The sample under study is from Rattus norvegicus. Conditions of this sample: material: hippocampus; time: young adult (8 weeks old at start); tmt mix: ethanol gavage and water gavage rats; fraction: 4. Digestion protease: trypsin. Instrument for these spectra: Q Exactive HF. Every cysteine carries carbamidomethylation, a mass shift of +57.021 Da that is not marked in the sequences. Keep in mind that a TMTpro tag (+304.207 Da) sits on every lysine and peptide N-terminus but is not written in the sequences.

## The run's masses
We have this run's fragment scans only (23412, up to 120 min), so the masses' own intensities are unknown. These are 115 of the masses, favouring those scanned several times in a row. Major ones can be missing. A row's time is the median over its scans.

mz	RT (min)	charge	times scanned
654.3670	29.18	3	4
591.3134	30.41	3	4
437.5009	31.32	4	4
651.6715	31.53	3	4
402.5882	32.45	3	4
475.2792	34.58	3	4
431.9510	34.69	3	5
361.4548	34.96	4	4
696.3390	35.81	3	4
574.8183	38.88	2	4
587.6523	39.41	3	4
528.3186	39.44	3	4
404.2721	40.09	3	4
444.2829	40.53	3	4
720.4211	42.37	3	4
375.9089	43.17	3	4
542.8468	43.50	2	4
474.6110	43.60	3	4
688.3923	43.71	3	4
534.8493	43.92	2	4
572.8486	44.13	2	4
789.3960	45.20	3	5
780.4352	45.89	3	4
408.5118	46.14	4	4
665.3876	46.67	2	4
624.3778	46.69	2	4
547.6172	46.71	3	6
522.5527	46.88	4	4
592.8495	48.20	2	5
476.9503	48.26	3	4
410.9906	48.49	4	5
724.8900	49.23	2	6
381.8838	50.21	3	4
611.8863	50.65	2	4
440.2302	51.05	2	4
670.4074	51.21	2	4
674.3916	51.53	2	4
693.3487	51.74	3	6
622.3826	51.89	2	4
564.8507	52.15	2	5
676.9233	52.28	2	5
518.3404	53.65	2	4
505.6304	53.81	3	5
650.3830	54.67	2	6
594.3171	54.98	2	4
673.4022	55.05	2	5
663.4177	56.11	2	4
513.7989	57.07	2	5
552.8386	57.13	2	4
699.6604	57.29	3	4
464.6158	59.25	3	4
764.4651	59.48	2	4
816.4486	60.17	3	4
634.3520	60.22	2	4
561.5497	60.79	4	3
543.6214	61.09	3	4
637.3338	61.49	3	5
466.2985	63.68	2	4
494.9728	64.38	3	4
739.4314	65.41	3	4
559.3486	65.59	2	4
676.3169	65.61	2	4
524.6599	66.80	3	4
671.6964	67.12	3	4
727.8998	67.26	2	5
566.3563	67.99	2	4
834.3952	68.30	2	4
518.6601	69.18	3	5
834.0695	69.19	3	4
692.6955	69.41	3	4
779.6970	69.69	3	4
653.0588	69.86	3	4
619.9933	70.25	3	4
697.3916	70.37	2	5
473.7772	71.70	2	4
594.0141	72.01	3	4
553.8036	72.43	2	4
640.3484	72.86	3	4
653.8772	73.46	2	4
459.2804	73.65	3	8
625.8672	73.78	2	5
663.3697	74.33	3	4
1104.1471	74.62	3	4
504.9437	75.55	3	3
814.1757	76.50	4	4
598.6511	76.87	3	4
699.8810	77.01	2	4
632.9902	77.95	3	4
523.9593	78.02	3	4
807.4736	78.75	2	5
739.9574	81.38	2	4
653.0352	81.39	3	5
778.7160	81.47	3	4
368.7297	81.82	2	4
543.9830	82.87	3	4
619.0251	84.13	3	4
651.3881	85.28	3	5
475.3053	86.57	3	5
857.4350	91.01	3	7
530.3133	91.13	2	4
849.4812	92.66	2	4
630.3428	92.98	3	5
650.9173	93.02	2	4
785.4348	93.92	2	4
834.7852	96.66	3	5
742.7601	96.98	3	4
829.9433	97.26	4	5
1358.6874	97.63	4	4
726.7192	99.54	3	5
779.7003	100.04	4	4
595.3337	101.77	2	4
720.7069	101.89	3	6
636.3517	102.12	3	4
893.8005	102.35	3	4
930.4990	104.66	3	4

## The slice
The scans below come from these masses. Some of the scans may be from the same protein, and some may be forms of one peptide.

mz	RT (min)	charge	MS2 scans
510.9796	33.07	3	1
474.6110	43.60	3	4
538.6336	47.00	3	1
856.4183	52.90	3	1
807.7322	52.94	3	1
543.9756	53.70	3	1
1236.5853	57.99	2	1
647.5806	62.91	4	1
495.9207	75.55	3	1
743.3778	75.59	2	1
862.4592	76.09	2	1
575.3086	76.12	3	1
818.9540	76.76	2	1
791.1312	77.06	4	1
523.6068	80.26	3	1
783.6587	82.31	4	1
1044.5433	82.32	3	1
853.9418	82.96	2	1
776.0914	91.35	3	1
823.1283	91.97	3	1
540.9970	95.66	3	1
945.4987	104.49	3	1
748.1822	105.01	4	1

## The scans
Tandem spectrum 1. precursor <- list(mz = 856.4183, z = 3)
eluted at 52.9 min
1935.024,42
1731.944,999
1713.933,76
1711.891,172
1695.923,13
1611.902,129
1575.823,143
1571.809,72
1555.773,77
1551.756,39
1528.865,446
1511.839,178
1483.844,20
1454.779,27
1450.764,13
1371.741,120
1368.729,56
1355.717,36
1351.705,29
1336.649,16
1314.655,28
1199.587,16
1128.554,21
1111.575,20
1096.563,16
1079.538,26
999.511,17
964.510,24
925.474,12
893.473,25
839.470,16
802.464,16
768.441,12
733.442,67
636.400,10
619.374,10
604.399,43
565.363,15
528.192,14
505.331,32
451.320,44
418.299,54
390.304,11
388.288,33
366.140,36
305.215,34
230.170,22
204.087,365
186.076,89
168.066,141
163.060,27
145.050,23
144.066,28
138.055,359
Plausible peptides:
1. LSVECANK with an N-glycan of about 1038 Da, composition not settled	probable
From: Synaptophysin (Syp, P07825)
Labelled peaks:
| m/z | ion |
|---|---|
| 138.055 | ox HexNAc fragment |
| 144.066 | ox HexNAc fragment |
| 168.066 | ox HexNAc-2H2O |
| 186.076 | ox HexNAc-H2O |
| 204.087 | ox HexNAc |
| 305.215 | intact tag |
| 366.140 | ox HexHexNAc |
| 390.304 | a1 |
| 418.299 | b1 |
| 451.320 | y1 |
| 505.331 | b2 |
| 528.192 | ox Hex2HexNAc |
| 565.363 | y2 |
| 604.399 | b3 |
| 619.374 | y3-NH3 |
| 636.400 | y3 |
| 733.442 | b4 |
| 893.473 | b5 |
| 925.474 | y5 |
| 964.510 | b6 |
| 1111.575 | y7 |
| 1528.865 | Y0 |
| 1731.944 | Y1 |
| 1935.024 | Y2 |

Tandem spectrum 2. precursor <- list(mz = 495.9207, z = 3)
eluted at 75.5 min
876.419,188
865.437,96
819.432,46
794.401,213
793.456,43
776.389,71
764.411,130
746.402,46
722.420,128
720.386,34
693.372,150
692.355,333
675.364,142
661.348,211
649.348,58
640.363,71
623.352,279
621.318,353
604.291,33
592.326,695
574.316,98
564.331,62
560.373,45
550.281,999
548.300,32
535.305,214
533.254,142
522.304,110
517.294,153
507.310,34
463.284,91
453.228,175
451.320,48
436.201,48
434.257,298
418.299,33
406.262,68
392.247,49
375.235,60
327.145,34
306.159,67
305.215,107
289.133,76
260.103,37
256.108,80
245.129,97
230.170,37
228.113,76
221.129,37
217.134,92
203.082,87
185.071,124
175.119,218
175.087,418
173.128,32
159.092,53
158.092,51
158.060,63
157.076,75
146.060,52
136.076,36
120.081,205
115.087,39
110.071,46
Plausible peptides:
1. ETGW[Oxidation]AAPFMR	probable
From: Synaptophysin (Syp, P07825)
Labelled peaks:
| m/z | ion |
|---|---|
| 120.081 | F immonium |
| 158.092 | y1-NH3 |
| 159.092 | W immonium |
| 175.119 | y1 |
| 217.134 | int(PF-CO) |
| 245.129 | int(PF) |
| 260.103 | int(GW[Oxidation]) |
| 289.133 | y2-NH3 |
| 305.215 | intact tag |
| 306.159 | y2 |
| 406.262 | a1 |
| 434.257 | b1 |
| 436.201 | y3-NH3 |
| 453.228 | y3 |
| 507.310 | a2 |
| 517.294 | b2-H2O |
| 533.254 | y4-NH3 |
| 535.305 | b2 |
| 550.281 | y4 |
| 564.331 | a3 |
| 574.316 | b3-H2O |
| 592.326 | b3 |
| 604.291 | y5-NH3 |
| 621.318 | y5 |
| 692.355 | y6 |
| 776.389 | b4-H2O |
| 794.401 | b4 |
| 865.437 | b5 |

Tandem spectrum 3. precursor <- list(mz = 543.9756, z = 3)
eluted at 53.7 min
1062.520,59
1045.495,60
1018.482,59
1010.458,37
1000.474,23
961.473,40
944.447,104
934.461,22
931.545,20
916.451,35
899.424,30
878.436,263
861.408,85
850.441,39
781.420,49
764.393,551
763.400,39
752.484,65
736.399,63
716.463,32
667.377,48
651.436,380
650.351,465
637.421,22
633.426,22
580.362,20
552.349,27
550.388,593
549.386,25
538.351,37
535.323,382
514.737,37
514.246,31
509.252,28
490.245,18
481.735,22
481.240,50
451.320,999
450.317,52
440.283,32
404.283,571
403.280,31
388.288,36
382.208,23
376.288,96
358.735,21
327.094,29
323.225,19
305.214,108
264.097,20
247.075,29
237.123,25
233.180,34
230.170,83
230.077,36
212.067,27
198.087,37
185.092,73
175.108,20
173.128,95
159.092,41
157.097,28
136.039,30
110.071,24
Plausible peptides:
1. VMDNNTTVK	confident
From: Protein Shroom2 (Shroom2, Q7TP36)
Labelled peaks:
| m/z | ion |
|---|---|
| 230.077 | int(DN) |
| 247.075 | int(MD) |
| 305.214 | intact tag |
| 376.288 | a1 |
| 404.283 | b1 |
| 451.320 | y1 |
| 535.323 | b2 |
| 550.388 | y2 |
| 633.426 | y3-H2O |
| 650.351 | b3 |
| 651.436 | y3 |
| 736.399 | a4 |
| 752.484 | y4 |
| 764.393 | b4 |
| 850.441 | a5 |
| 861.408 | b5-NH3 |
| 878.436 | b5 |
| 961.473 | b6-H2O |
| 1062.520 | b7-H2O |

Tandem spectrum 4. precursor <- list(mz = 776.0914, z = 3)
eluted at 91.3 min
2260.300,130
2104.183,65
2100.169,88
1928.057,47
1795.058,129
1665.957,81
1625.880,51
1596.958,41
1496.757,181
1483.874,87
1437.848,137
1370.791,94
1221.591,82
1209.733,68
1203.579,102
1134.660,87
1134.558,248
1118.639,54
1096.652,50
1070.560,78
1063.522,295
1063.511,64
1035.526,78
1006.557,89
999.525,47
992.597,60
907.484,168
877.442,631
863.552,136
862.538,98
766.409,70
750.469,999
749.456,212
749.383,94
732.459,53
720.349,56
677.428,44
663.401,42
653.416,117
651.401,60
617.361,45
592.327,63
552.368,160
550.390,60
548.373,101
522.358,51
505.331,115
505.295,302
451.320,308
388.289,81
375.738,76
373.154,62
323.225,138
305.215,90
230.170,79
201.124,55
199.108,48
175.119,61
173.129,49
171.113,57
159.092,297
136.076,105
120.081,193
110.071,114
Plausible peptides:
1. AEPM[Oxidation]QWASLELPTTK	confident
From: Cysteine and histidine-rich domain-containing protein 1 (Chordc1, D4A4T9)
Labelled peaks:
| m/z | ion |
|---|---|
| 159.092 | W immonium |
| 171.113 | int(PT-CO) |
| 173.129 | int(SL-CO) |
| 199.108 | int(PT) |
| 201.124 | int(SL) |
| 305.215 | intact tag |
| 373.154 | int(PM[Oxidation]Q) |
| 375.738 | y4++ |
| 451.320 | y1 |
| 505.295 | b2 |
| 552.368 | y2 |
| 653.416 | y3 |
| 732.459 | y4-H2O |
| 749.383 | b4 |
| 750.469 | y4 |
| 863.552 | y5 |
| 877.442 | b5 |
| 992.597 | y6 |
| 999.525 | b6-CH4SO |
| 1035.526 | a6 |
| 1063.522 | b6 |
| 1070.560 | b7-CH4SO |
| 1134.558 | b7 |
| 1203.579 | b8-H2O |
| 1221.591 | b8 |
Probably co-isolated: ESAPFAVIGSNTVVEAK (3+, m/z 776.44): y2 522.358, b3 592.327, y3 651.401, b6 907.484, b7 1006.557

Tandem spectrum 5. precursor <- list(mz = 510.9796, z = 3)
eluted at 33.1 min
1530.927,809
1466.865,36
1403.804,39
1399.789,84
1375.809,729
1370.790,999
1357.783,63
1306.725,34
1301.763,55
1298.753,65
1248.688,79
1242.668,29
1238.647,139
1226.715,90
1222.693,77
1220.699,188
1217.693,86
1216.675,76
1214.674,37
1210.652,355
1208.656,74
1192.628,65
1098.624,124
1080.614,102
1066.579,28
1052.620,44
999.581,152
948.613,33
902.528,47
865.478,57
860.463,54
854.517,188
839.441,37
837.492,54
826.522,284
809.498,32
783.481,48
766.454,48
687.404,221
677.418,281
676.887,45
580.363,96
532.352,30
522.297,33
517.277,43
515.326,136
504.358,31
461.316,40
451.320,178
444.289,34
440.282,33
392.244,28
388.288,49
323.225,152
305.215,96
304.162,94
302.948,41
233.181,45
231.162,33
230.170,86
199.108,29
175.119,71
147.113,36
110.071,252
Plausible peptides:
1. RAPPGAPEK	confident
From: Synaptophysin (Syp, P07825)
Labelled peaks:
| m/z | ion |
|---|---|
| 231.162 | b1++ |
| 305.215 | intact tag |
| 392.244 | b5++ |
| 451.320 | y1 |
| 461.316 | b1 |
| 504.358 | a2 |
| 515.326 | b2-NH3 |
| 532.352 | b2 |
| 580.363 | y2 |
| 677.418 | y3 |
| 766.454 | b5-NH3 |
| 783.481 | b5 |
| 826.522 | a6 |
| 837.492 | b6-NH3 |
| 854.517 | b6 |
| 902.528 | y6 |
| 999.581 | y7 |
| 1052.620 | a8 |
| 1080.614 | b8 |
| 1530.927 | precursor |

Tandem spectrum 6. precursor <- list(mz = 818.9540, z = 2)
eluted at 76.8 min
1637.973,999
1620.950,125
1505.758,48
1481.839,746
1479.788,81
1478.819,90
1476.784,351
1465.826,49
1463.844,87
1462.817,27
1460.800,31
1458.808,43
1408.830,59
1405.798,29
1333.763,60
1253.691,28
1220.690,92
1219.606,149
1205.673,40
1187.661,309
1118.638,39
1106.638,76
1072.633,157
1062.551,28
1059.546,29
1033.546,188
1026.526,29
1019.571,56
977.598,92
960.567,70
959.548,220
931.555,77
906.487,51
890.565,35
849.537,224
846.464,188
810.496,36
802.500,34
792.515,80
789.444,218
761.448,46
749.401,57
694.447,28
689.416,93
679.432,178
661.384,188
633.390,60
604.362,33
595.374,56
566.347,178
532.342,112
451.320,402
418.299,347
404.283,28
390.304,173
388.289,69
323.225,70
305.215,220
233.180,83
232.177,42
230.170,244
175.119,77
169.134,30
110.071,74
Plausible peptides:
1. IGEGSTGIVCLAR	confident
From: non-specific serine/threonine protein kinase (Pak6, A0ABK0LCF1)
Labelled peaks:
| m/z | ion |
|---|---|
| 175.119 | y1 |
| 305.215 | intact tag |
| 390.304 | a1 |
| 418.299 | b1 |
| 604.362 | b3 |
| 633.390 | a4 |
| 661.384 | b4 |
| 906.487 | b7 |
| 1019.571 | b8 |
| 1033.546 | y10 |
| 1118.638 | b9 |
| 1219.606 | y12 |

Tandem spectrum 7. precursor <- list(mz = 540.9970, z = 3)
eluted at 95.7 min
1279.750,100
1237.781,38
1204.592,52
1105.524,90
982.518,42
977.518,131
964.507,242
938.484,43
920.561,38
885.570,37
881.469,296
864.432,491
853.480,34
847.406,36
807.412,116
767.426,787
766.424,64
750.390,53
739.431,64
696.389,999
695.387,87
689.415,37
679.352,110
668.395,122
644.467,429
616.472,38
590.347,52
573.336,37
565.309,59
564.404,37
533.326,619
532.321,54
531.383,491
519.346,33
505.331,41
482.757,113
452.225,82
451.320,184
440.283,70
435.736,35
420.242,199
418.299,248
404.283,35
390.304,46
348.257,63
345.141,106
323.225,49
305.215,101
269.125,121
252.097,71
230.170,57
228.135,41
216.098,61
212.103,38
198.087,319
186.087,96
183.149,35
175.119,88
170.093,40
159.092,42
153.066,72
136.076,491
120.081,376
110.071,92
Plausible peptides:
1. LLILGGANINYR	confident
From: Protein TANC2 (Tanc2, F1LTE0)
Labelled peaks:
| m/z | ion |
|---|---|
| 136.076 | Y immonium |
| 175.119 | y1 |
| 186.087 | int(GGA) |
| 228.135 | int(LGG) |
| 305.215 | intact tag |
| 390.304 | a1 |
| 418.299 | b1 |
| 452.225 | y3 |
| 531.383 | b2 |
| 565.309 | y4 |
| 616.472 | a3 |
| 644.467 | b3 |
| 679.352 | y5 |
| 750.390 | y6 |
| 807.412 | y7 |
| 847.406 | y8-NH3 |
| 864.432 | y8 |
| 977.518 | y9 |

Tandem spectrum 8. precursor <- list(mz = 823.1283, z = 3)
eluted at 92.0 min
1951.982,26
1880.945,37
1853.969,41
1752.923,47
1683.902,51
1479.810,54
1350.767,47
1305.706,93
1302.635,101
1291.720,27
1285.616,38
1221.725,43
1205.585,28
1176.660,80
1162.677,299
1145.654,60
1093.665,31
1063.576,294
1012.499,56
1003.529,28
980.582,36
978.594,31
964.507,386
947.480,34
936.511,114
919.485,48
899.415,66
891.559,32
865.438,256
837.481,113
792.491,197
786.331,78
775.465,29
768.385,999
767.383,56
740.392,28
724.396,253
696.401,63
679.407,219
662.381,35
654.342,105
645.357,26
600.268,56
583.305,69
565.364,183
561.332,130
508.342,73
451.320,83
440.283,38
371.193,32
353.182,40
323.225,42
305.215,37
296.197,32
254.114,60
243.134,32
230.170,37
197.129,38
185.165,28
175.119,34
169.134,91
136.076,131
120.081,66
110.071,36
Plausible peptides:
1. YDANPVVIEPSSVLNGGK	confident
From: ubiquitinyl hydrolase 1 (Usp32, A0ABK0LXJ2)
Labelled peaks:
| m/z | ion |
|---|---|
| 136.076 | Y immonium |
| 169.134 | int(PV-CO) |
| 197.129 | int(PV) |
| 243.134 | int(IE) |
| 296.197 | int(PVV) |
| 305.215 | intact tag |
| 371.193 | int(PSSV) |
| 440.283 | a1 |
| 451.320 | y1 |
| 508.342 | y2 |
| 565.364 | y3 |
| 583.305 | b2 |
| 654.342 | b3 |
| 662.381 | y4-NH3 |
| 679.407 | y4 |
| 740.392 | a4 |
| 768.385 | b4 |
| 775.465 | y5-NH3 |
| 792.491 | y5 |
| 865.438 | b5 |
| 891.559 | y6 |
| 936.511 | a6 |
| 947.480 | b6-NH3 |
| 964.507 | b6 |
| 978.594 | y7 |
| 1063.576 | b7 |
| 1145.654 | y9-NH3 |
| 1162.677 | y9 |
| 1176.660 | b8 |
| 1291.720 | y10 |
| 1305.706 | b9 |

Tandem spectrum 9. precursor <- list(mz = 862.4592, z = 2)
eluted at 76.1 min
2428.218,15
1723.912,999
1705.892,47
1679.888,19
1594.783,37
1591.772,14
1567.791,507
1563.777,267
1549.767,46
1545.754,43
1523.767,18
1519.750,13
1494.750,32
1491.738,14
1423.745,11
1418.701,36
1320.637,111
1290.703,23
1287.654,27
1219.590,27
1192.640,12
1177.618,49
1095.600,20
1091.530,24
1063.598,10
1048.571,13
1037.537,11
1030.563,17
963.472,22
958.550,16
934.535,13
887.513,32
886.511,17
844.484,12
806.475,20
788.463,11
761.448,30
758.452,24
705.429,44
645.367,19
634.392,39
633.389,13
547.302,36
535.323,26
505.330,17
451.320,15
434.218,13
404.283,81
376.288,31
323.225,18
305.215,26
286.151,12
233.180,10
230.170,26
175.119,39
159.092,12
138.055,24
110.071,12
Plausible peptides:
1. VTQQTWEIMQR	confident
From: Gasdermin domain containing 1 (Predicted), isoform CRA_a (Gsdmd, A6HS22)
Labelled peaks:
| m/z | ion |
|---|---|
| 159.092 | W immonium |
| 175.119 | y1 |
| 286.151 | y2-NH3 |
| 305.215 | intact tag |
| 376.288 | a1 |
| 404.283 | b1 |
| 434.218 | y3 |
| 505.330 | b2 |
| 547.302 | y4 |
| 633.389 | b3 |
| 761.448 | b4 |
| 844.484 | b5-H2O |
| 963.472 | y7 |
| 1030.563 | b6-H2O |
| 1048.571 | b6 |
| 1091.530 | y8 |
| 1177.618 | b7 |
| 1219.590 | y9 |
| 1290.703 | b8 |
| 1320.637 | y10 |
| 1723.912 | precursor |

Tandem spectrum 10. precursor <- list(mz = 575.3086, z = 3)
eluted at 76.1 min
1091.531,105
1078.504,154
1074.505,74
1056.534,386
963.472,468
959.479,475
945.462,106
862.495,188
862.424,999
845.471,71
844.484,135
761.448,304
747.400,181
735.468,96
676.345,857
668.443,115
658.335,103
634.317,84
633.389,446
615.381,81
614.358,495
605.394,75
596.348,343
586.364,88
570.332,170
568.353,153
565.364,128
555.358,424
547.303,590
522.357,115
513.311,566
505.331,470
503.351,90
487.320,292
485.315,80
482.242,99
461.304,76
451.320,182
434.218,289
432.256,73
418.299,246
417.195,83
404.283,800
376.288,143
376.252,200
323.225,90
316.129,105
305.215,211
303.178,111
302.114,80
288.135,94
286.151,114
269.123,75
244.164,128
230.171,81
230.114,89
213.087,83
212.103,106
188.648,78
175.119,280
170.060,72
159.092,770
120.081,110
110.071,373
The same neutral mass as scan 9, in a different charge state and at about the same time. Recurring here: that scan's b2, b3, b4, y1, y3, y4, y7 and y8.
Plausible peptides:
1. VTQQTWEIMQR	confident
From: Gasdermin domain containing 1 (Predicted), isoform CRA_a (Gsdmd, A6HS22)
Labelled peaks:
| m/z | ion |
|---|---|
| 159.092 | W immonium |
| 175.119 | y1 |
| 212.103 | int(TQ-H2O) |
| 230.114 | int(TQ) |
| 286.151 | y2-NH3 |
| 288.135 | int(TW) |
| 303.178 | y2 |
| 305.215 | intact tag |
| 316.129 | int(WE) |
| 376.288 | a1 |
| 404.283 | b1 |
| 417.195 | y3-NH3 |
| 434.218 | y3 |
| 482.242 | y7++ |
| 487.320 | b2-H2O |
| 505.331 | b2 |
| 547.303 | y4 |
| 605.394 | a3 |
| 615.381 | b3-H2O |
| 633.389 | b3 |
| 658.335 | y5-H2O |
| 676.345 | y5 |
| 761.448 | b4 |
| 844.484 | b5-H2O |
| 845.471 | b5-NH3 |
| 862.424 | y6 |
| 862.495 | b5 |
| 945.462 | y7-H2O |
| 963.472 | y7 |
| 1074.505 | y8-NH3 |
| 1091.531 | y8 |

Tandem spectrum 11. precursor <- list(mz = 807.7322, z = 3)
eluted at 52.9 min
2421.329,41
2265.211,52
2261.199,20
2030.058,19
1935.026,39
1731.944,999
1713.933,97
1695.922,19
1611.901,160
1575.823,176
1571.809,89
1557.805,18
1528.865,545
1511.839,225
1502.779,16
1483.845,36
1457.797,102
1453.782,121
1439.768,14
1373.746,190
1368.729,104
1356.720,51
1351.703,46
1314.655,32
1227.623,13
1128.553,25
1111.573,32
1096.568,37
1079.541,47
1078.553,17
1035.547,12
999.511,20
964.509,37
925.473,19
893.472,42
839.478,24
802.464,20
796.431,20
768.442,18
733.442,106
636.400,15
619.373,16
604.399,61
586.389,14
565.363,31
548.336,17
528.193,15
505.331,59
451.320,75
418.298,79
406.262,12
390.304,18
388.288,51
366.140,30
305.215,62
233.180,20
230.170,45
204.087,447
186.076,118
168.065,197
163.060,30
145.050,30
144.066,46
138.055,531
Plausible peptides:
1. LSVECAN[Glycan:HexNAc2Hex3]K	probable
From: Synaptophysin (Syp, P07825)
Labelled peaks:
| m/z | ion |
|---|---|
| 138.055 | ox HexNAc fragment |
| 144.066 | ox HexNAc fragment |
| 168.065 | ox HexNAc-2H2O |
| 186.076 | ox HexNAc-H2O |
| 204.087 | ox HexNAc |
| 305.215 | intact tag |
| 366.140 | ox HexHexNAc |
| 390.304 | a1 |
| 418.298 | b1 |
| 451.320 | y1 |
| 505.331 | b2 |
| 528.193 | ox Hex2HexNAc |
| 548.336 | y2-NH3 |
| 565.363 | y2 |
| 586.389 | b3-H2O |
| 604.399 | b3 |
| 619.373 | y3-NH3 |
| 636.400 | y3 |
| 733.442 | b4 |
| 796.431 | y4 |
| 893.472 | b5 |
| 925.473 | y5 |
| 964.509 | b6 |
| 1078.553 | b7 |
| 1111.573 | y7 |
| 1528.865 | Y0 |
| 1731.944 | Y1 |
| 1935.026 | Y2 |

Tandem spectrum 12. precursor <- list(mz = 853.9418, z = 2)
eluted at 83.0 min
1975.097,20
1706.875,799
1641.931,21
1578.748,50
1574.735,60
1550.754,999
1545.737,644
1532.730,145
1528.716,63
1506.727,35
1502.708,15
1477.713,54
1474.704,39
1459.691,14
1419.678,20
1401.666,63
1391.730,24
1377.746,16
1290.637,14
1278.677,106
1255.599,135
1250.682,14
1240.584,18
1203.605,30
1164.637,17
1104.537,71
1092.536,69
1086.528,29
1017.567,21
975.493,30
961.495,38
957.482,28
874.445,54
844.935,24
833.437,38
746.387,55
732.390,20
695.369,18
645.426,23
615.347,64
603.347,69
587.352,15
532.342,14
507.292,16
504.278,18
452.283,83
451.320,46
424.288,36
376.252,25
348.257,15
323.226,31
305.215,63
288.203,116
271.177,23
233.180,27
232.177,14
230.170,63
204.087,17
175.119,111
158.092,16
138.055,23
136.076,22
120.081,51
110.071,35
Plausible peptides:
1. FYMQTEVSELR	confident
From: Apoptosis-inducing factor 3 (Aifm3, D3ZF03)
Labelled peaks:
| m/z | ion |
|---|---|
| 120.081 | F immonium |
| 136.076 | Y immonium |
| 158.092 | y1-NH3 |
| 175.119 | y1 |
| 271.177 | y2-NH3 |
| 288.203 | y2 |
| 305.215 | intact tag |
| 424.288 | a1 |
| 452.283 | b1 |
| 504.278 | y4 |
| 587.352 | a2 |
| 603.347 | y5 |
| 615.347 | b2 |
| 732.390 | y6 |
| 746.387 | b3 |
| 833.437 | y7 |
| 844.935 | precursor-H2O++ |
| 874.445 | b4 |
| 957.482 | b5-H2O |
| 961.495 | y8 |
| 975.493 | b5 |
| 1086.528 | b6-H2O |
| 1092.536 | y9 |
| 1104.537 | b6 |
| 1203.605 | b7 |
| 1255.599 | y10 |
| 1290.637 | b8 |
| 1401.666 | b9-H2O |
| 1419.678 | b9 |
| 1706.875 | precursor |

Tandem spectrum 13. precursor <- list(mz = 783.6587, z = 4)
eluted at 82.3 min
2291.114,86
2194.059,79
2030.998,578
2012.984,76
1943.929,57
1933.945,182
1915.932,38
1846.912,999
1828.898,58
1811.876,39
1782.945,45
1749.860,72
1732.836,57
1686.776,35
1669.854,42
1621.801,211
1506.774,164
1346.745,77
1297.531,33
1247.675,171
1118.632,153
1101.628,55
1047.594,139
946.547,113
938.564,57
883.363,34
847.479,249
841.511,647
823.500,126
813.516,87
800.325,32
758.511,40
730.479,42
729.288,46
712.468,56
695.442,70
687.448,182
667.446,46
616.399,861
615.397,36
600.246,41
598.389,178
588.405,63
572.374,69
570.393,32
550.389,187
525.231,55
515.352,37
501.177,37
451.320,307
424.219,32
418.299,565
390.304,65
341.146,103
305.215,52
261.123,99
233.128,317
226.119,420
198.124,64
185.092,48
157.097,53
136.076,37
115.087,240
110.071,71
Plausible peptides:
1. LPTPQPYPSPQDCVEATVCHVK	confident
From: Apoptosis-inducing factor 3 (Aifm3, D3ZF03)
Labelled peaks:
| m/z | ion |
|---|---|
| 110.071 | H immonium |
| 136.076 | Y immonium |
| 157.097 | int(PS-CO) |
| 185.092 | int(PS) |
| 198.124 | int(PQ-CO) |
| 226.119 | int(PQ) |
| 233.128 | int(PY-CO) |
| 261.123 | int(PY) |
| 305.215 | intact tag |
| 341.146 | int(PQD) |
| 390.304 | a1 |
| 418.299 | b1 |
| 424.219 | int(PTPQ) |
| 451.320 | y1 |
| 501.177 | int(PQDC) |
| 515.352 | b2 |
| 525.231 | int(PSPQD) |
| 550.389 | y2 |
| 588.405 | a3 |
| 598.389 | b3-H2O |
| 600.246 | int(PQDCV) |
| 616.399 | b3 |
| 687.448 | y3 |
| 695.442 | b4-H2O |
| 729.288 | int(PQDCVE) |
| 813.516 | a5 |
| 823.500 | b5-H2O |
| 841.511 | b5 |
| 847.479 | y4 |
| 938.564 | b6 |
| 946.547 | y5 |
| 1047.594 | y6 |
| 1101.628 | b7 |
| 1118.632 | y7 |
| 1247.675 | y8 |
| 1346.745 | y9 |
| 1506.774 | y10 |
| 1621.801 | y11 |
| 1732.836 | y12-NH3 |
| 1749.860 | y12 |
| 1828.898 | y13-H2O |
| 1846.912 | y13 |
| 1915.932 | y14-H2O |
| 1933.945 | y14 |
| 2012.984 | y15-H2O |
| 2030.998 | y15 |
| 2194.059 | y16 |
| 2291.114 | y17 |

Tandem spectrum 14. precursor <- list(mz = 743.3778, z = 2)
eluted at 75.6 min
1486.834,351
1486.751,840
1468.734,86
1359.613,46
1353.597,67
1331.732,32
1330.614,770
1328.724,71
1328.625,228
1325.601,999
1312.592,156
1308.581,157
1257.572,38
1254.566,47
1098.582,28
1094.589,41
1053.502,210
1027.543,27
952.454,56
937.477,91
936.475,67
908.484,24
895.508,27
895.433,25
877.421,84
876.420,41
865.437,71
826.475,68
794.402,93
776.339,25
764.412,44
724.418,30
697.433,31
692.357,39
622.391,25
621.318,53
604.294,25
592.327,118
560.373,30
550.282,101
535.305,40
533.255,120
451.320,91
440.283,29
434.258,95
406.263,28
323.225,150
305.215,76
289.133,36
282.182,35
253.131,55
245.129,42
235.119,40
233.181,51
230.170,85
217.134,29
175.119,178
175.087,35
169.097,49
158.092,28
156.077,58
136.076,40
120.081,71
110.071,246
The same neutral mass as scan 2, at another charge and at about the same time. Shared peaks include that scan's b2, b3, b4, b5, y1, y4, y5 and y6.
Plausible peptides:
1. ETGW[Oxidation]AAPFMR	probable
From: Synaptophysin (Syp, P07825)
Labelled peaks:
| m/z | ion |
|---|---|
| 120.081 | F immonium |
| 158.092 | y1-NH3 |
| 175.119 | y1 |
| 289.133 | y2-NH3 |
| 305.215 | intact tag |
| 406.263 | a1 |
| 434.258 | b1 |
| 533.255 | y4-NH3 |
| 535.305 | b2 |
| 550.282 | y4 |
| 592.327 | b3 |
| 604.294 | y5-NH3 |
| 621.318 | y5 |
| 692.357 | y6 |
| 794.402 | b4 |
| 865.437 | b5 |
| 908.484 | a6 |
| 936.475 | b6 |

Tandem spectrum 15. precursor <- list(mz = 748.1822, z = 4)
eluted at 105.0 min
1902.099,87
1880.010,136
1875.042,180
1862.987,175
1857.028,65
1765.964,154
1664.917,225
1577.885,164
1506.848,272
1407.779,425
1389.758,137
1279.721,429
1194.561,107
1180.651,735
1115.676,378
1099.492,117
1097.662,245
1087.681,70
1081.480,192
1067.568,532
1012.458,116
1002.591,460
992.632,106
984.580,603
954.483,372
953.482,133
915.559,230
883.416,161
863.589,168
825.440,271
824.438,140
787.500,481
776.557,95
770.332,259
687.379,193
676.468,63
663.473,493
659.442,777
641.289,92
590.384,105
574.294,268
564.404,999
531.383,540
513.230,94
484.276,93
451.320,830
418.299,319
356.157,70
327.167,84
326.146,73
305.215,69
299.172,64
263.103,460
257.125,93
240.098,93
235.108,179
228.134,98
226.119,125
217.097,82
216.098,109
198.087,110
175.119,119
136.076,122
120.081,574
Plausible peptides:
1. LLQQQSLPQTGEQELESLVLK	confident
From: Phosphatidylinositol 3,4,5-trisphosphate 5-phosphatase 2 (Inppl1, Q9WVR3)
Labelled peaks:
| m/z | ion |
|---|---|
| 198.087 | int(QS-H2O) |
| 216.098 | int(QS) |
| 226.119 | int(PQ) |
| 257.125 | int(QQ) |
| 305.215 | intact tag |
| 327.167 | int(PQT) |
| 418.299 | b1 |
| 451.320 | y1 |
| 513.230 | int(PQTGE) |
| 531.383 | b2 |
| 564.404 | y2 |
| 641.289 | int(PQTGEQ) |
| 659.442 | b3 |
| 663.473 | y3 |
| 776.557 | y4 |
| 787.500 | b4 |
| 863.589 | y5 |
| 915.559 | b5 |
| 984.580 | b6-H2O |
| 992.632 | y6 |
| 1002.591 | b6 |
| 1087.681 | a7 |
| 1097.662 | b7-H2O |
| 1115.676 | b7 |
| 1857.028 | y14-H2O |
| 1875.042 | y14 |

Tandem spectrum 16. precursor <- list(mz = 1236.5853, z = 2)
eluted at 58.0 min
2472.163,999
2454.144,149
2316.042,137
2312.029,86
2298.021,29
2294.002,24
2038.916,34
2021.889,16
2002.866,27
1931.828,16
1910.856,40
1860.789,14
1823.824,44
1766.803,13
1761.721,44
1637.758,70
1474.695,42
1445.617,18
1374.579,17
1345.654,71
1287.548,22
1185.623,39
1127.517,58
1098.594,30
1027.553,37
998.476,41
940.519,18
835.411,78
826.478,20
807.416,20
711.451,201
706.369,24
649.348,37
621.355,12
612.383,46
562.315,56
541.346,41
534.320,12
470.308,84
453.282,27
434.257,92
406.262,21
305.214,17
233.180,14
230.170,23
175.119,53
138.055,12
Plausible peptides:
1. EQSGEYECSASNDVAAPVVR	confident
From: Neurotrimin (Ntm, Q62718)
Labelled peaks:
| m/z | ion |
|---|---|
| 175.119 | y1 |
| 305.214 | intact tag |
| 406.262 | a1 |
| 434.257 | b1 |
| 453.282 | y4-NH3 |
| 470.308 | y4 |
| 534.320 | a2 |
| 541.346 | y5 |
| 562.315 | b2 |
| 612.383 | y6 |
| 621.355 | a3 |
| 649.348 | b3 |
| 706.369 | b4 |
| 711.451 | y7 |
| 807.416 | a5 |
| 826.478 | y8 |
| 835.411 | b5 |
| 940.519 | y9 |
| 998.476 | b6 |
| 1027.553 | y10 |
| 1098.594 | y11 |
| 1127.517 | b7 |
| 1185.623 | y12 |
| 1287.548 | b8 |
| 1345.654 | y13 |
| 1374.579 | b9 |
| 1445.617 | b10 |
| 1474.695 | y14 |
| 1637.758 | y15 |
| 1761.721 | b13 |
| 1766.803 | y16 |
| 1823.824 | y17 |
| 1860.789 | b14 |
| 1910.856 | y18 |
| 1931.828 | b15 |
| 2002.866 | b16 |
| 2021.889 | y19-NH3 |
| 2038.916 | y19 |
| 2472.163 | precursor |

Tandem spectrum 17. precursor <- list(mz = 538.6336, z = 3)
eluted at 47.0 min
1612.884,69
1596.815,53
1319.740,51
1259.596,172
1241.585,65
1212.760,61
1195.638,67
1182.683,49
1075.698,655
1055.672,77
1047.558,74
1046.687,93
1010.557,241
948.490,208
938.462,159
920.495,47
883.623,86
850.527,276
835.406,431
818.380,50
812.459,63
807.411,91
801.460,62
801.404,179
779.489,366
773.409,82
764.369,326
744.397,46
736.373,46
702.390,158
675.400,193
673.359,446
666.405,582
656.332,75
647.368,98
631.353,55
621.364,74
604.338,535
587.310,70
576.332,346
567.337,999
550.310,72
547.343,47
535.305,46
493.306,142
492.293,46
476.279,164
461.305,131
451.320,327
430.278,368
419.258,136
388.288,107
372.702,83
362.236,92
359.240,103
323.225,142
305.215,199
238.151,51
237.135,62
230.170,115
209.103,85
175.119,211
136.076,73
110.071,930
Plausible peptides:
1. NGQCALVHAALR	confident
From: Protein TANC2 (Tanc2, F1LTE0)
Labelled peaks:
| m/z | ion |
|---|---|
| 110.071 | H immonium |
| 175.119 | y1 |
| 209.103 | int(HA) |
| 237.135 | int(VH) |
| 305.215 | intact tag |
| 359.240 | y3 |
| 419.258 | b1 |
| 430.278 | y4 |
| 476.279 | b2 |
| 550.310 | y5-NH3 |
| 567.337 | y5 |
| 587.310 | b3-NH3 |
| 604.338 | b3 |
| 666.405 | y6 |
| 736.373 | a4 |
| 764.369 | b4 |
| 779.489 | y7 |
| 807.411 | a5 |
| 818.380 | b5-NH3 |
| 835.406 | b5 |
| 850.527 | y8 |
| 920.495 | a6 |
| 948.490 | b6 |
| 1010.557 | y9 |
| 1047.558 | b7 |
| 1195.638 | y11 |

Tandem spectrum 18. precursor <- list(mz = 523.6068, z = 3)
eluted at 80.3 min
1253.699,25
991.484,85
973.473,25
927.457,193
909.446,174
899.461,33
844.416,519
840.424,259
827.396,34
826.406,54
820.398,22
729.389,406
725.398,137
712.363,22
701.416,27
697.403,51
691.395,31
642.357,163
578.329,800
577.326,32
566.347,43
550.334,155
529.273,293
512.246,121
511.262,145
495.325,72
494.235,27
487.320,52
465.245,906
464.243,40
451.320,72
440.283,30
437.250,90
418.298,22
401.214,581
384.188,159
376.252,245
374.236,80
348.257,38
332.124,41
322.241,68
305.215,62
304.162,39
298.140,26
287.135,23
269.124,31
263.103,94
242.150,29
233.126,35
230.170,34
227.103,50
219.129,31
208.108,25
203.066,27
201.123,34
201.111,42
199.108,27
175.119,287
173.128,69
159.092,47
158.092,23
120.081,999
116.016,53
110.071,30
Plausible peptides:
1. CLFDSLQPER	confident
From: Protein Shroom2 (Shroom2, Q7TP36)
Labelled peaks:
| m/z | ion |
|---|---|
| 120.081 | F immonium |
| 158.092 | y1-NH3 |
| 173.128 | int(SL-CO) |
| 175.119 | y1 |
| 199.108 | int(PE-CO) |
| 201.111 | y3++ |
| 201.123 | int(SL) |
| 203.066 | int(DS) |
| 227.103 | int(PE) |
| 242.150 | int(LQ) |
| 263.103 | int(FD) |
| 287.135 | y2-NH3 |
| 304.162 | y2 |
| 305.215 | intact tag |
| 384.188 | y3-NH3 |
| 401.214 | y3 |
| 437.250 | a1 |
| 465.245 | b1 |
| 511.262 | y4-H2O |
| 512.246 | y4-NH3 |
| 529.273 | y4 |
| 550.334 | a2 |
| 578.329 | b2 |
| 642.357 | y5 |
| 697.403 | a3 |
| 712.363 | y6-NH3 |
| 725.398 | b3 |
| 729.389 | y6 |
| 826.406 | y7-H2O |
| 827.396 | y7-NH3 |
| 840.424 | b4 |
| 844.416 | y7 |
| 899.461 | a5 |
| 909.446 | b5-H2O |
| 927.457 | b5 |
| 973.473 | y8-H2O |
| 991.484 | y8 |

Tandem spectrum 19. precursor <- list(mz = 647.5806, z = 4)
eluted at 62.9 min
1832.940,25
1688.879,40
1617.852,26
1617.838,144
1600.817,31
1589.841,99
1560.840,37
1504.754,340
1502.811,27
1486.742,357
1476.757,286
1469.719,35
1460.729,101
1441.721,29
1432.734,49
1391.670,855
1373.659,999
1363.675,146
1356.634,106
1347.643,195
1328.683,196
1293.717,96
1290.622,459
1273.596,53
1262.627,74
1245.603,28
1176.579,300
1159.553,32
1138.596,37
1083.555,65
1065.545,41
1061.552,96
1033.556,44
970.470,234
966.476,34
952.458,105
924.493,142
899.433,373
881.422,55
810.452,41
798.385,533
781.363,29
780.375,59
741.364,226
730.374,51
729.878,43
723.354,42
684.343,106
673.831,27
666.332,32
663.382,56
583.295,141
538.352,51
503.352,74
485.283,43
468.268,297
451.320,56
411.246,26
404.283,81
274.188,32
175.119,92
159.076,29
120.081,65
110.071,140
Plausible peptides:
1. VVCFNHDNTLLATGGTDGHVR	confident
From: Prolactin regulatory element-binding protein (rCG_62389, A6HAA2)
Labelled peaks:
| m/z | ion |
|---|---|
| 110.071 | H immonium |
| 120.081 | F immonium |
| 159.076 | int(TG) |
| 175.119 | y1 |
| 274.188 | y2 |
| 404.283 | b1 |
| 411.246 | y3 |
| 468.268 | y4 |
| 503.352 | b2 |
| 583.295 | y5 |
| 663.382 | b3 |
| 666.332 | y6-H2O |
| 684.343 | y6 |
| 723.354 | y7-H2O |
| 741.364 | y7 |
| 780.375 | y8-H2O |
| 781.363 | y8-NH3 |
| 798.385 | y8 |
| 810.452 | b4 |
| 881.422 | y9-H2O |
| 899.433 | y9 |
| 924.493 | b5 |
| 952.458 | y10-H2O |
| 970.470 | y10 |
| 1033.556 | a6 |
| 1061.552 | b6 |
| 1065.545 | y11-H2O |
| 1083.555 | y11 |
| 1159.553 | b7-NH3 |
| 1176.579 | b7 |
| 1262.627 | a8 |
| 1273.596 | b8-NH3 |
| 1290.622 | b8 |
| 1363.675 | a9 |
| 1373.659 | b9-H2O |
| 1391.670 | b9 |
| 1476.757 | a10 |
| 1486.742 | b10-H2O |
| 1504.754 | b10 |
| 1589.841 | a11 |
| 1600.817 | b11-NH3 |
| 1617.838 | b11 |
| 1688.879 | b12 |

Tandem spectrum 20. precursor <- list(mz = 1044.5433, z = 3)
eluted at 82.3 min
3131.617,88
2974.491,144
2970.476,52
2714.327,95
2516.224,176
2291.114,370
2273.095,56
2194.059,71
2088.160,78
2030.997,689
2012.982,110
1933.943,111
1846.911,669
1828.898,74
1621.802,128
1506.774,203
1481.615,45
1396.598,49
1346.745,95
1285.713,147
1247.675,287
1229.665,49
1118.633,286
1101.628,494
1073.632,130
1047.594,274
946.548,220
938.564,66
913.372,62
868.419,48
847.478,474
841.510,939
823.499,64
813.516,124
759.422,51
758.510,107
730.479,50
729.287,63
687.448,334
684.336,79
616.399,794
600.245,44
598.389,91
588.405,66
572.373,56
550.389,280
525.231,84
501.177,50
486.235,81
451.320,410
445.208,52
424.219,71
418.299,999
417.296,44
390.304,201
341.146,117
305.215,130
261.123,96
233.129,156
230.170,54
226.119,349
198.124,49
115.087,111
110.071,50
The same neutral mass as scan 13, in a different charge state and at about the same time. The peaks in common include scan 13's y9, y10, y11, y13, y14, y15, y16 and y17.
Plausible peptides:
1. LPTPQPYPSPQDCVEATVCHVK	confident
From: Apoptosis-inducing factor 3 (Aifm3, D3ZF03)
Labelled peaks:
| m/z | ion |
|---|---|
| 110.071 | H immonium |
| 198.124 | int(PQ-CO) |
| 226.119 | int(PQ) |
| 233.129 | int(PY-CO) |
| 261.123 | int(PY) |
| 305.215 | intact tag |
| 341.146 | int(PQD) |
| 390.304 | a1 |
| 418.299 | b1 |
| 424.219 | int(PTPQ) |
| 445.208 | int(PYPS) |
| 451.320 | y1 |
| 486.235 | int(PQPY) |
| 501.177 | int(PQDC) |
| 525.231 | int(PSPQD) |
| 550.389 | y2 |
| 588.405 | a3 |
| 598.389 | b3-H2O |
| 600.245 | int(PQDCV) |
| 616.399 | b3 |
| 684.336 | int(PTPQPY) |
| 687.448 | y3 |
| 729.287 | int(PQDCVE) |
| 813.516 | a5 |
| 823.499 | b5-H2O |
| 841.510 | b5 |
| 847.478 | y4 |
| 938.564 | b6 |
| 946.548 | y5 |
| 1047.594 | y6 |
| 1073.632 | a7 |
| 1101.628 | b7 |
| 1118.633 | y7 |
| 1229.665 | y8-H2O |
| 1247.675 | y8 |
| 1285.713 | b9 |
| 1346.745 | y9 |
| 1506.774 | y10 |
| 1621.802 | y11 |
| 1828.898 | y13-H2O |
| 1846.911 | y13 |
| 1933.943 | y14 |
| 2012.982 | y15-H2O |
| 2030.997 | y15 |
| 2194.059 | y16 |
| 2273.095 | y17-H2O |
| 2291.114 | y17 |
| 2516.224 | y19 |
| 2714.327 | y21 |
| 3131.617 | precursor |

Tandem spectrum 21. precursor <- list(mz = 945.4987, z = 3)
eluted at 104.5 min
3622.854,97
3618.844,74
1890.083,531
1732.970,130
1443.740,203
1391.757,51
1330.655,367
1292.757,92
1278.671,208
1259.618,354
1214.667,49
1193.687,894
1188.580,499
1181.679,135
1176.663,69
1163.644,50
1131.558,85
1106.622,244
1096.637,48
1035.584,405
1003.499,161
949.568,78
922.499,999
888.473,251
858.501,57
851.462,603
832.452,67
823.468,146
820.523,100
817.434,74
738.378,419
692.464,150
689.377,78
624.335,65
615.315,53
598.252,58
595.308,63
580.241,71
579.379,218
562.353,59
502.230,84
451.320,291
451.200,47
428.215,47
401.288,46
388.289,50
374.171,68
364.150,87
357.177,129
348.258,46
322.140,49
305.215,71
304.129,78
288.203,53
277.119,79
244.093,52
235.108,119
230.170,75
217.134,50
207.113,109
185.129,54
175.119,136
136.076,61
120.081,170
Plausible peptides:
1. ATM[Oxidation]NLALAGDILAAGQDAQCQLLR	confident
From: Prolactin regulatory element-binding protein (rCG_62389, A6HAA2)
Labelled peaks:
| m/z | ion |
|---|---|
| 175.119 | y1 |
| 185.129 | int(LA) |
| 244.093 | int(QD) |
| 288.203 | y2 |
| 305.215 | intact tag |
| 348.258 | a1 |
| 357.177 | int(LAGD) |
| 401.288 | y3 |
| 624.335 | b3 |
| 689.377 | y5 |
| 738.378 | b4 |
| 817.434 | y6 |
| 823.468 | a5 |
| 851.462 | b5 |
| 858.501 | b6-CH4SO |
| 888.473 | y7 |
| 922.499 | b6 |
| 1003.499 | y8 |
| 1035.584 | b7 |
| 1106.622 | b8 |
| 1131.558 | y9 |
| 1163.644 | b9 |
| 1188.580 | y10 |
| 1214.667 | b10-CH4SO |
| 1259.618 | y11 |
| 1278.671 | b10 |
| 1330.655 | y12 |
| 1391.757 | b11 |
| 1443.740 | y13 |

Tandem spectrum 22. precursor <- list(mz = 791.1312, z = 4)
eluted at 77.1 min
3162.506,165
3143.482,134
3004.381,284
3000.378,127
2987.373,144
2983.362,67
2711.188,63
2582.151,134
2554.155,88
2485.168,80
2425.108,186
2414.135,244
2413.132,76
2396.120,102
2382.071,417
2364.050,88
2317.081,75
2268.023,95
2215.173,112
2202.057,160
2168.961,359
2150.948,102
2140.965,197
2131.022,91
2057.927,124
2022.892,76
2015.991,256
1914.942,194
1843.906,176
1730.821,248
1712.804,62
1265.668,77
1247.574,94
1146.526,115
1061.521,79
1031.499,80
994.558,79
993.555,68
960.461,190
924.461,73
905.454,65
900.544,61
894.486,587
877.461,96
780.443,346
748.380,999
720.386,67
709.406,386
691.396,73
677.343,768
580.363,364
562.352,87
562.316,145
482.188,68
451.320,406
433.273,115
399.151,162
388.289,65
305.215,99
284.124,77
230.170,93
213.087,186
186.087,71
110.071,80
Plausible peptides: no reliable match

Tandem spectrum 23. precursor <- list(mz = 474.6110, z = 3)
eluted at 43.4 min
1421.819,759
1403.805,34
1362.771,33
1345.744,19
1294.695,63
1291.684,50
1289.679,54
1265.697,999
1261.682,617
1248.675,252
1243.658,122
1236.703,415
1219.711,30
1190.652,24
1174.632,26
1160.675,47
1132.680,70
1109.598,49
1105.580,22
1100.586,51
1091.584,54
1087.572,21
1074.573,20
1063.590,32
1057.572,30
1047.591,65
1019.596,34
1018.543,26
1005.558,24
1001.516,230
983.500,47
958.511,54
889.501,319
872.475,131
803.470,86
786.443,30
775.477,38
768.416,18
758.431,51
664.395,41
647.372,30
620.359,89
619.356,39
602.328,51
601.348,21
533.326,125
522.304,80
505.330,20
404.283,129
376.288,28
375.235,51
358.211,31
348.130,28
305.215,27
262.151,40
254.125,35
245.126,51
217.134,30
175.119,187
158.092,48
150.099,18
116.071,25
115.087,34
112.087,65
Plausible peptides:
1. VENRPFLSR	confident
From: Neurotrimin (Ntm, Q62718)
Labelled peaks:
| m/z | ion |
|---|---|
| 112.087 | R-NH3 immonium |
| 158.092 | y1-NH3 |
| 175.119 | y1 |
| 245.126 | y2-NH3 |
| 262.151 | y2 |
| 305.215 | intact tag |
| 358.211 | y3-NH3 |
| 375.235 | y3 |
| 376.288 | a1 |
| 404.283 | b1 |
| 505.330 | a2 |
| 522.304 | y4 |
| 533.326 | b2 |
| 601.348 | y5-H2O |
| 602.328 | y5-NH3 |
| 619.356 | y5 |
| 647.372 | b3 |
| 758.431 | y6-NH3 |
| 775.477 | a4 |
| 786.443 | b4-NH3 |
| 803.470 | b4 |
| 872.475 | y7-NH3 |
| 889.501 | y7 |
| 1001.516 | y8-NH3 |
| 1018.543 | y8 |
| 1019.596 | a6 |
| 1047.591 | b6 |
| 1132.680 | a7 |
| 1160.675 | b7 |
| 1421.819 | precursor |

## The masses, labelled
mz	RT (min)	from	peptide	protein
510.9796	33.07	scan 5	RAPPGAPEK	Syp
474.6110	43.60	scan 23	VENRPFLSR	Ntm
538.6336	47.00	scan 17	NGQCALVHAALR	Tanc2
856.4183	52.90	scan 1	LSVECANK with an N-glycan of about 1038 Da, composition not settled	Syp
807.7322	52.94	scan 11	LSVECAN[Glycan:HexNAc2Hex3]K	Syp
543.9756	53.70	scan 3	VMDNNTTVK	Shroom2
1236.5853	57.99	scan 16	EQSGEYECSASNDVAAPVVR	Ntm
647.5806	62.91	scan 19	VVCFNHDNTLLATGGTDGHVR	Prolactin regulatory element-binding protein (A6HAA2)
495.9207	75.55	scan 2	ETGW[Oxidation]AAPFMR	Syp
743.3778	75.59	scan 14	ETGW[Oxidation]AAPFMR	Syp
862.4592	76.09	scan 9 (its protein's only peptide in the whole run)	VTQQTWEIMQR	Gsdmd (rests on one peptide)
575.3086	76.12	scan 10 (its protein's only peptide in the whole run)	VTQQTWEIMQR	Gsdmd (rests on one peptide)
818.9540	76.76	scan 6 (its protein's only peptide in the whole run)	IGEGSTGIVCLAR	Pak6 (rests on one peptide)
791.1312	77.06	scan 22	unassigned	-
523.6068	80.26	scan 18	CLFDSLQPER	Shroom2
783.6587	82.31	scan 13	LPTPQPYPSPQDCVEATVCHVK	Aifm3
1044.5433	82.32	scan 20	LPTPQPYPSPQDCVEATVCHVK	Aifm3
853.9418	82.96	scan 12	FYMQTEVSELR	Aifm3
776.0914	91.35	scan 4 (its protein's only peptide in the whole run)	AEPM[Oxidation]QWASLELPTTK	Chordc1 (rests on one peptide)
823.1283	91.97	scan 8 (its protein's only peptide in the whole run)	YDANPVVIEPSSVLNGGK	Usp32 (rests on one peptide)
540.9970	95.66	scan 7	LLILGGANINYR	Tanc2
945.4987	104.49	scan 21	ATM[Oxidation]NLALAGDILAAGQDAQCQLLR	Prolactin regulatory element-binding protein (A6HAA2)
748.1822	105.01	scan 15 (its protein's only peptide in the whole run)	LLQQQSLPQTGEQELESLVLK	Inppl1 (rests on one peptide)

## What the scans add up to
- Scans 1, 2, 5, 11 and 14: 3 peptides of Synaptophysin (Syp, P07825). These scans cover residues 47-54 and 220-237 of its 307 residues.
- Scans 3 and 18: 2 peptides of Protein Shroom2 (Shroom2, Q7TP36). These scans cover residues 977-985 and 1412-1421 of its 1423 residues.
- Scans 7 and 17: 2 peptides of Protein TANC2 (Tanc2, F1LTE0). These scans cover residues 868-879 and 950-961 of its 1992 residues.
- Scans 12, 13 and 20: 2 peptides of Apoptosis-inducing factor 3 (Aifm3, D3ZF03). These scans cover residues 55-76 and 390-400 of its 604 residues.
- Scans 16 and 23: 2 peptides of Neurotrimin (Ntm, Q62718). These scans cover residues 194-213 and 271-279 of its 344 residues.
- Scans 19 and 21: 2 peptides of Prolactin regulatory element-binding protein (rCG_62389, A6HAA2). These scans cover residues 71-94 and 159-179 of its 350 residues.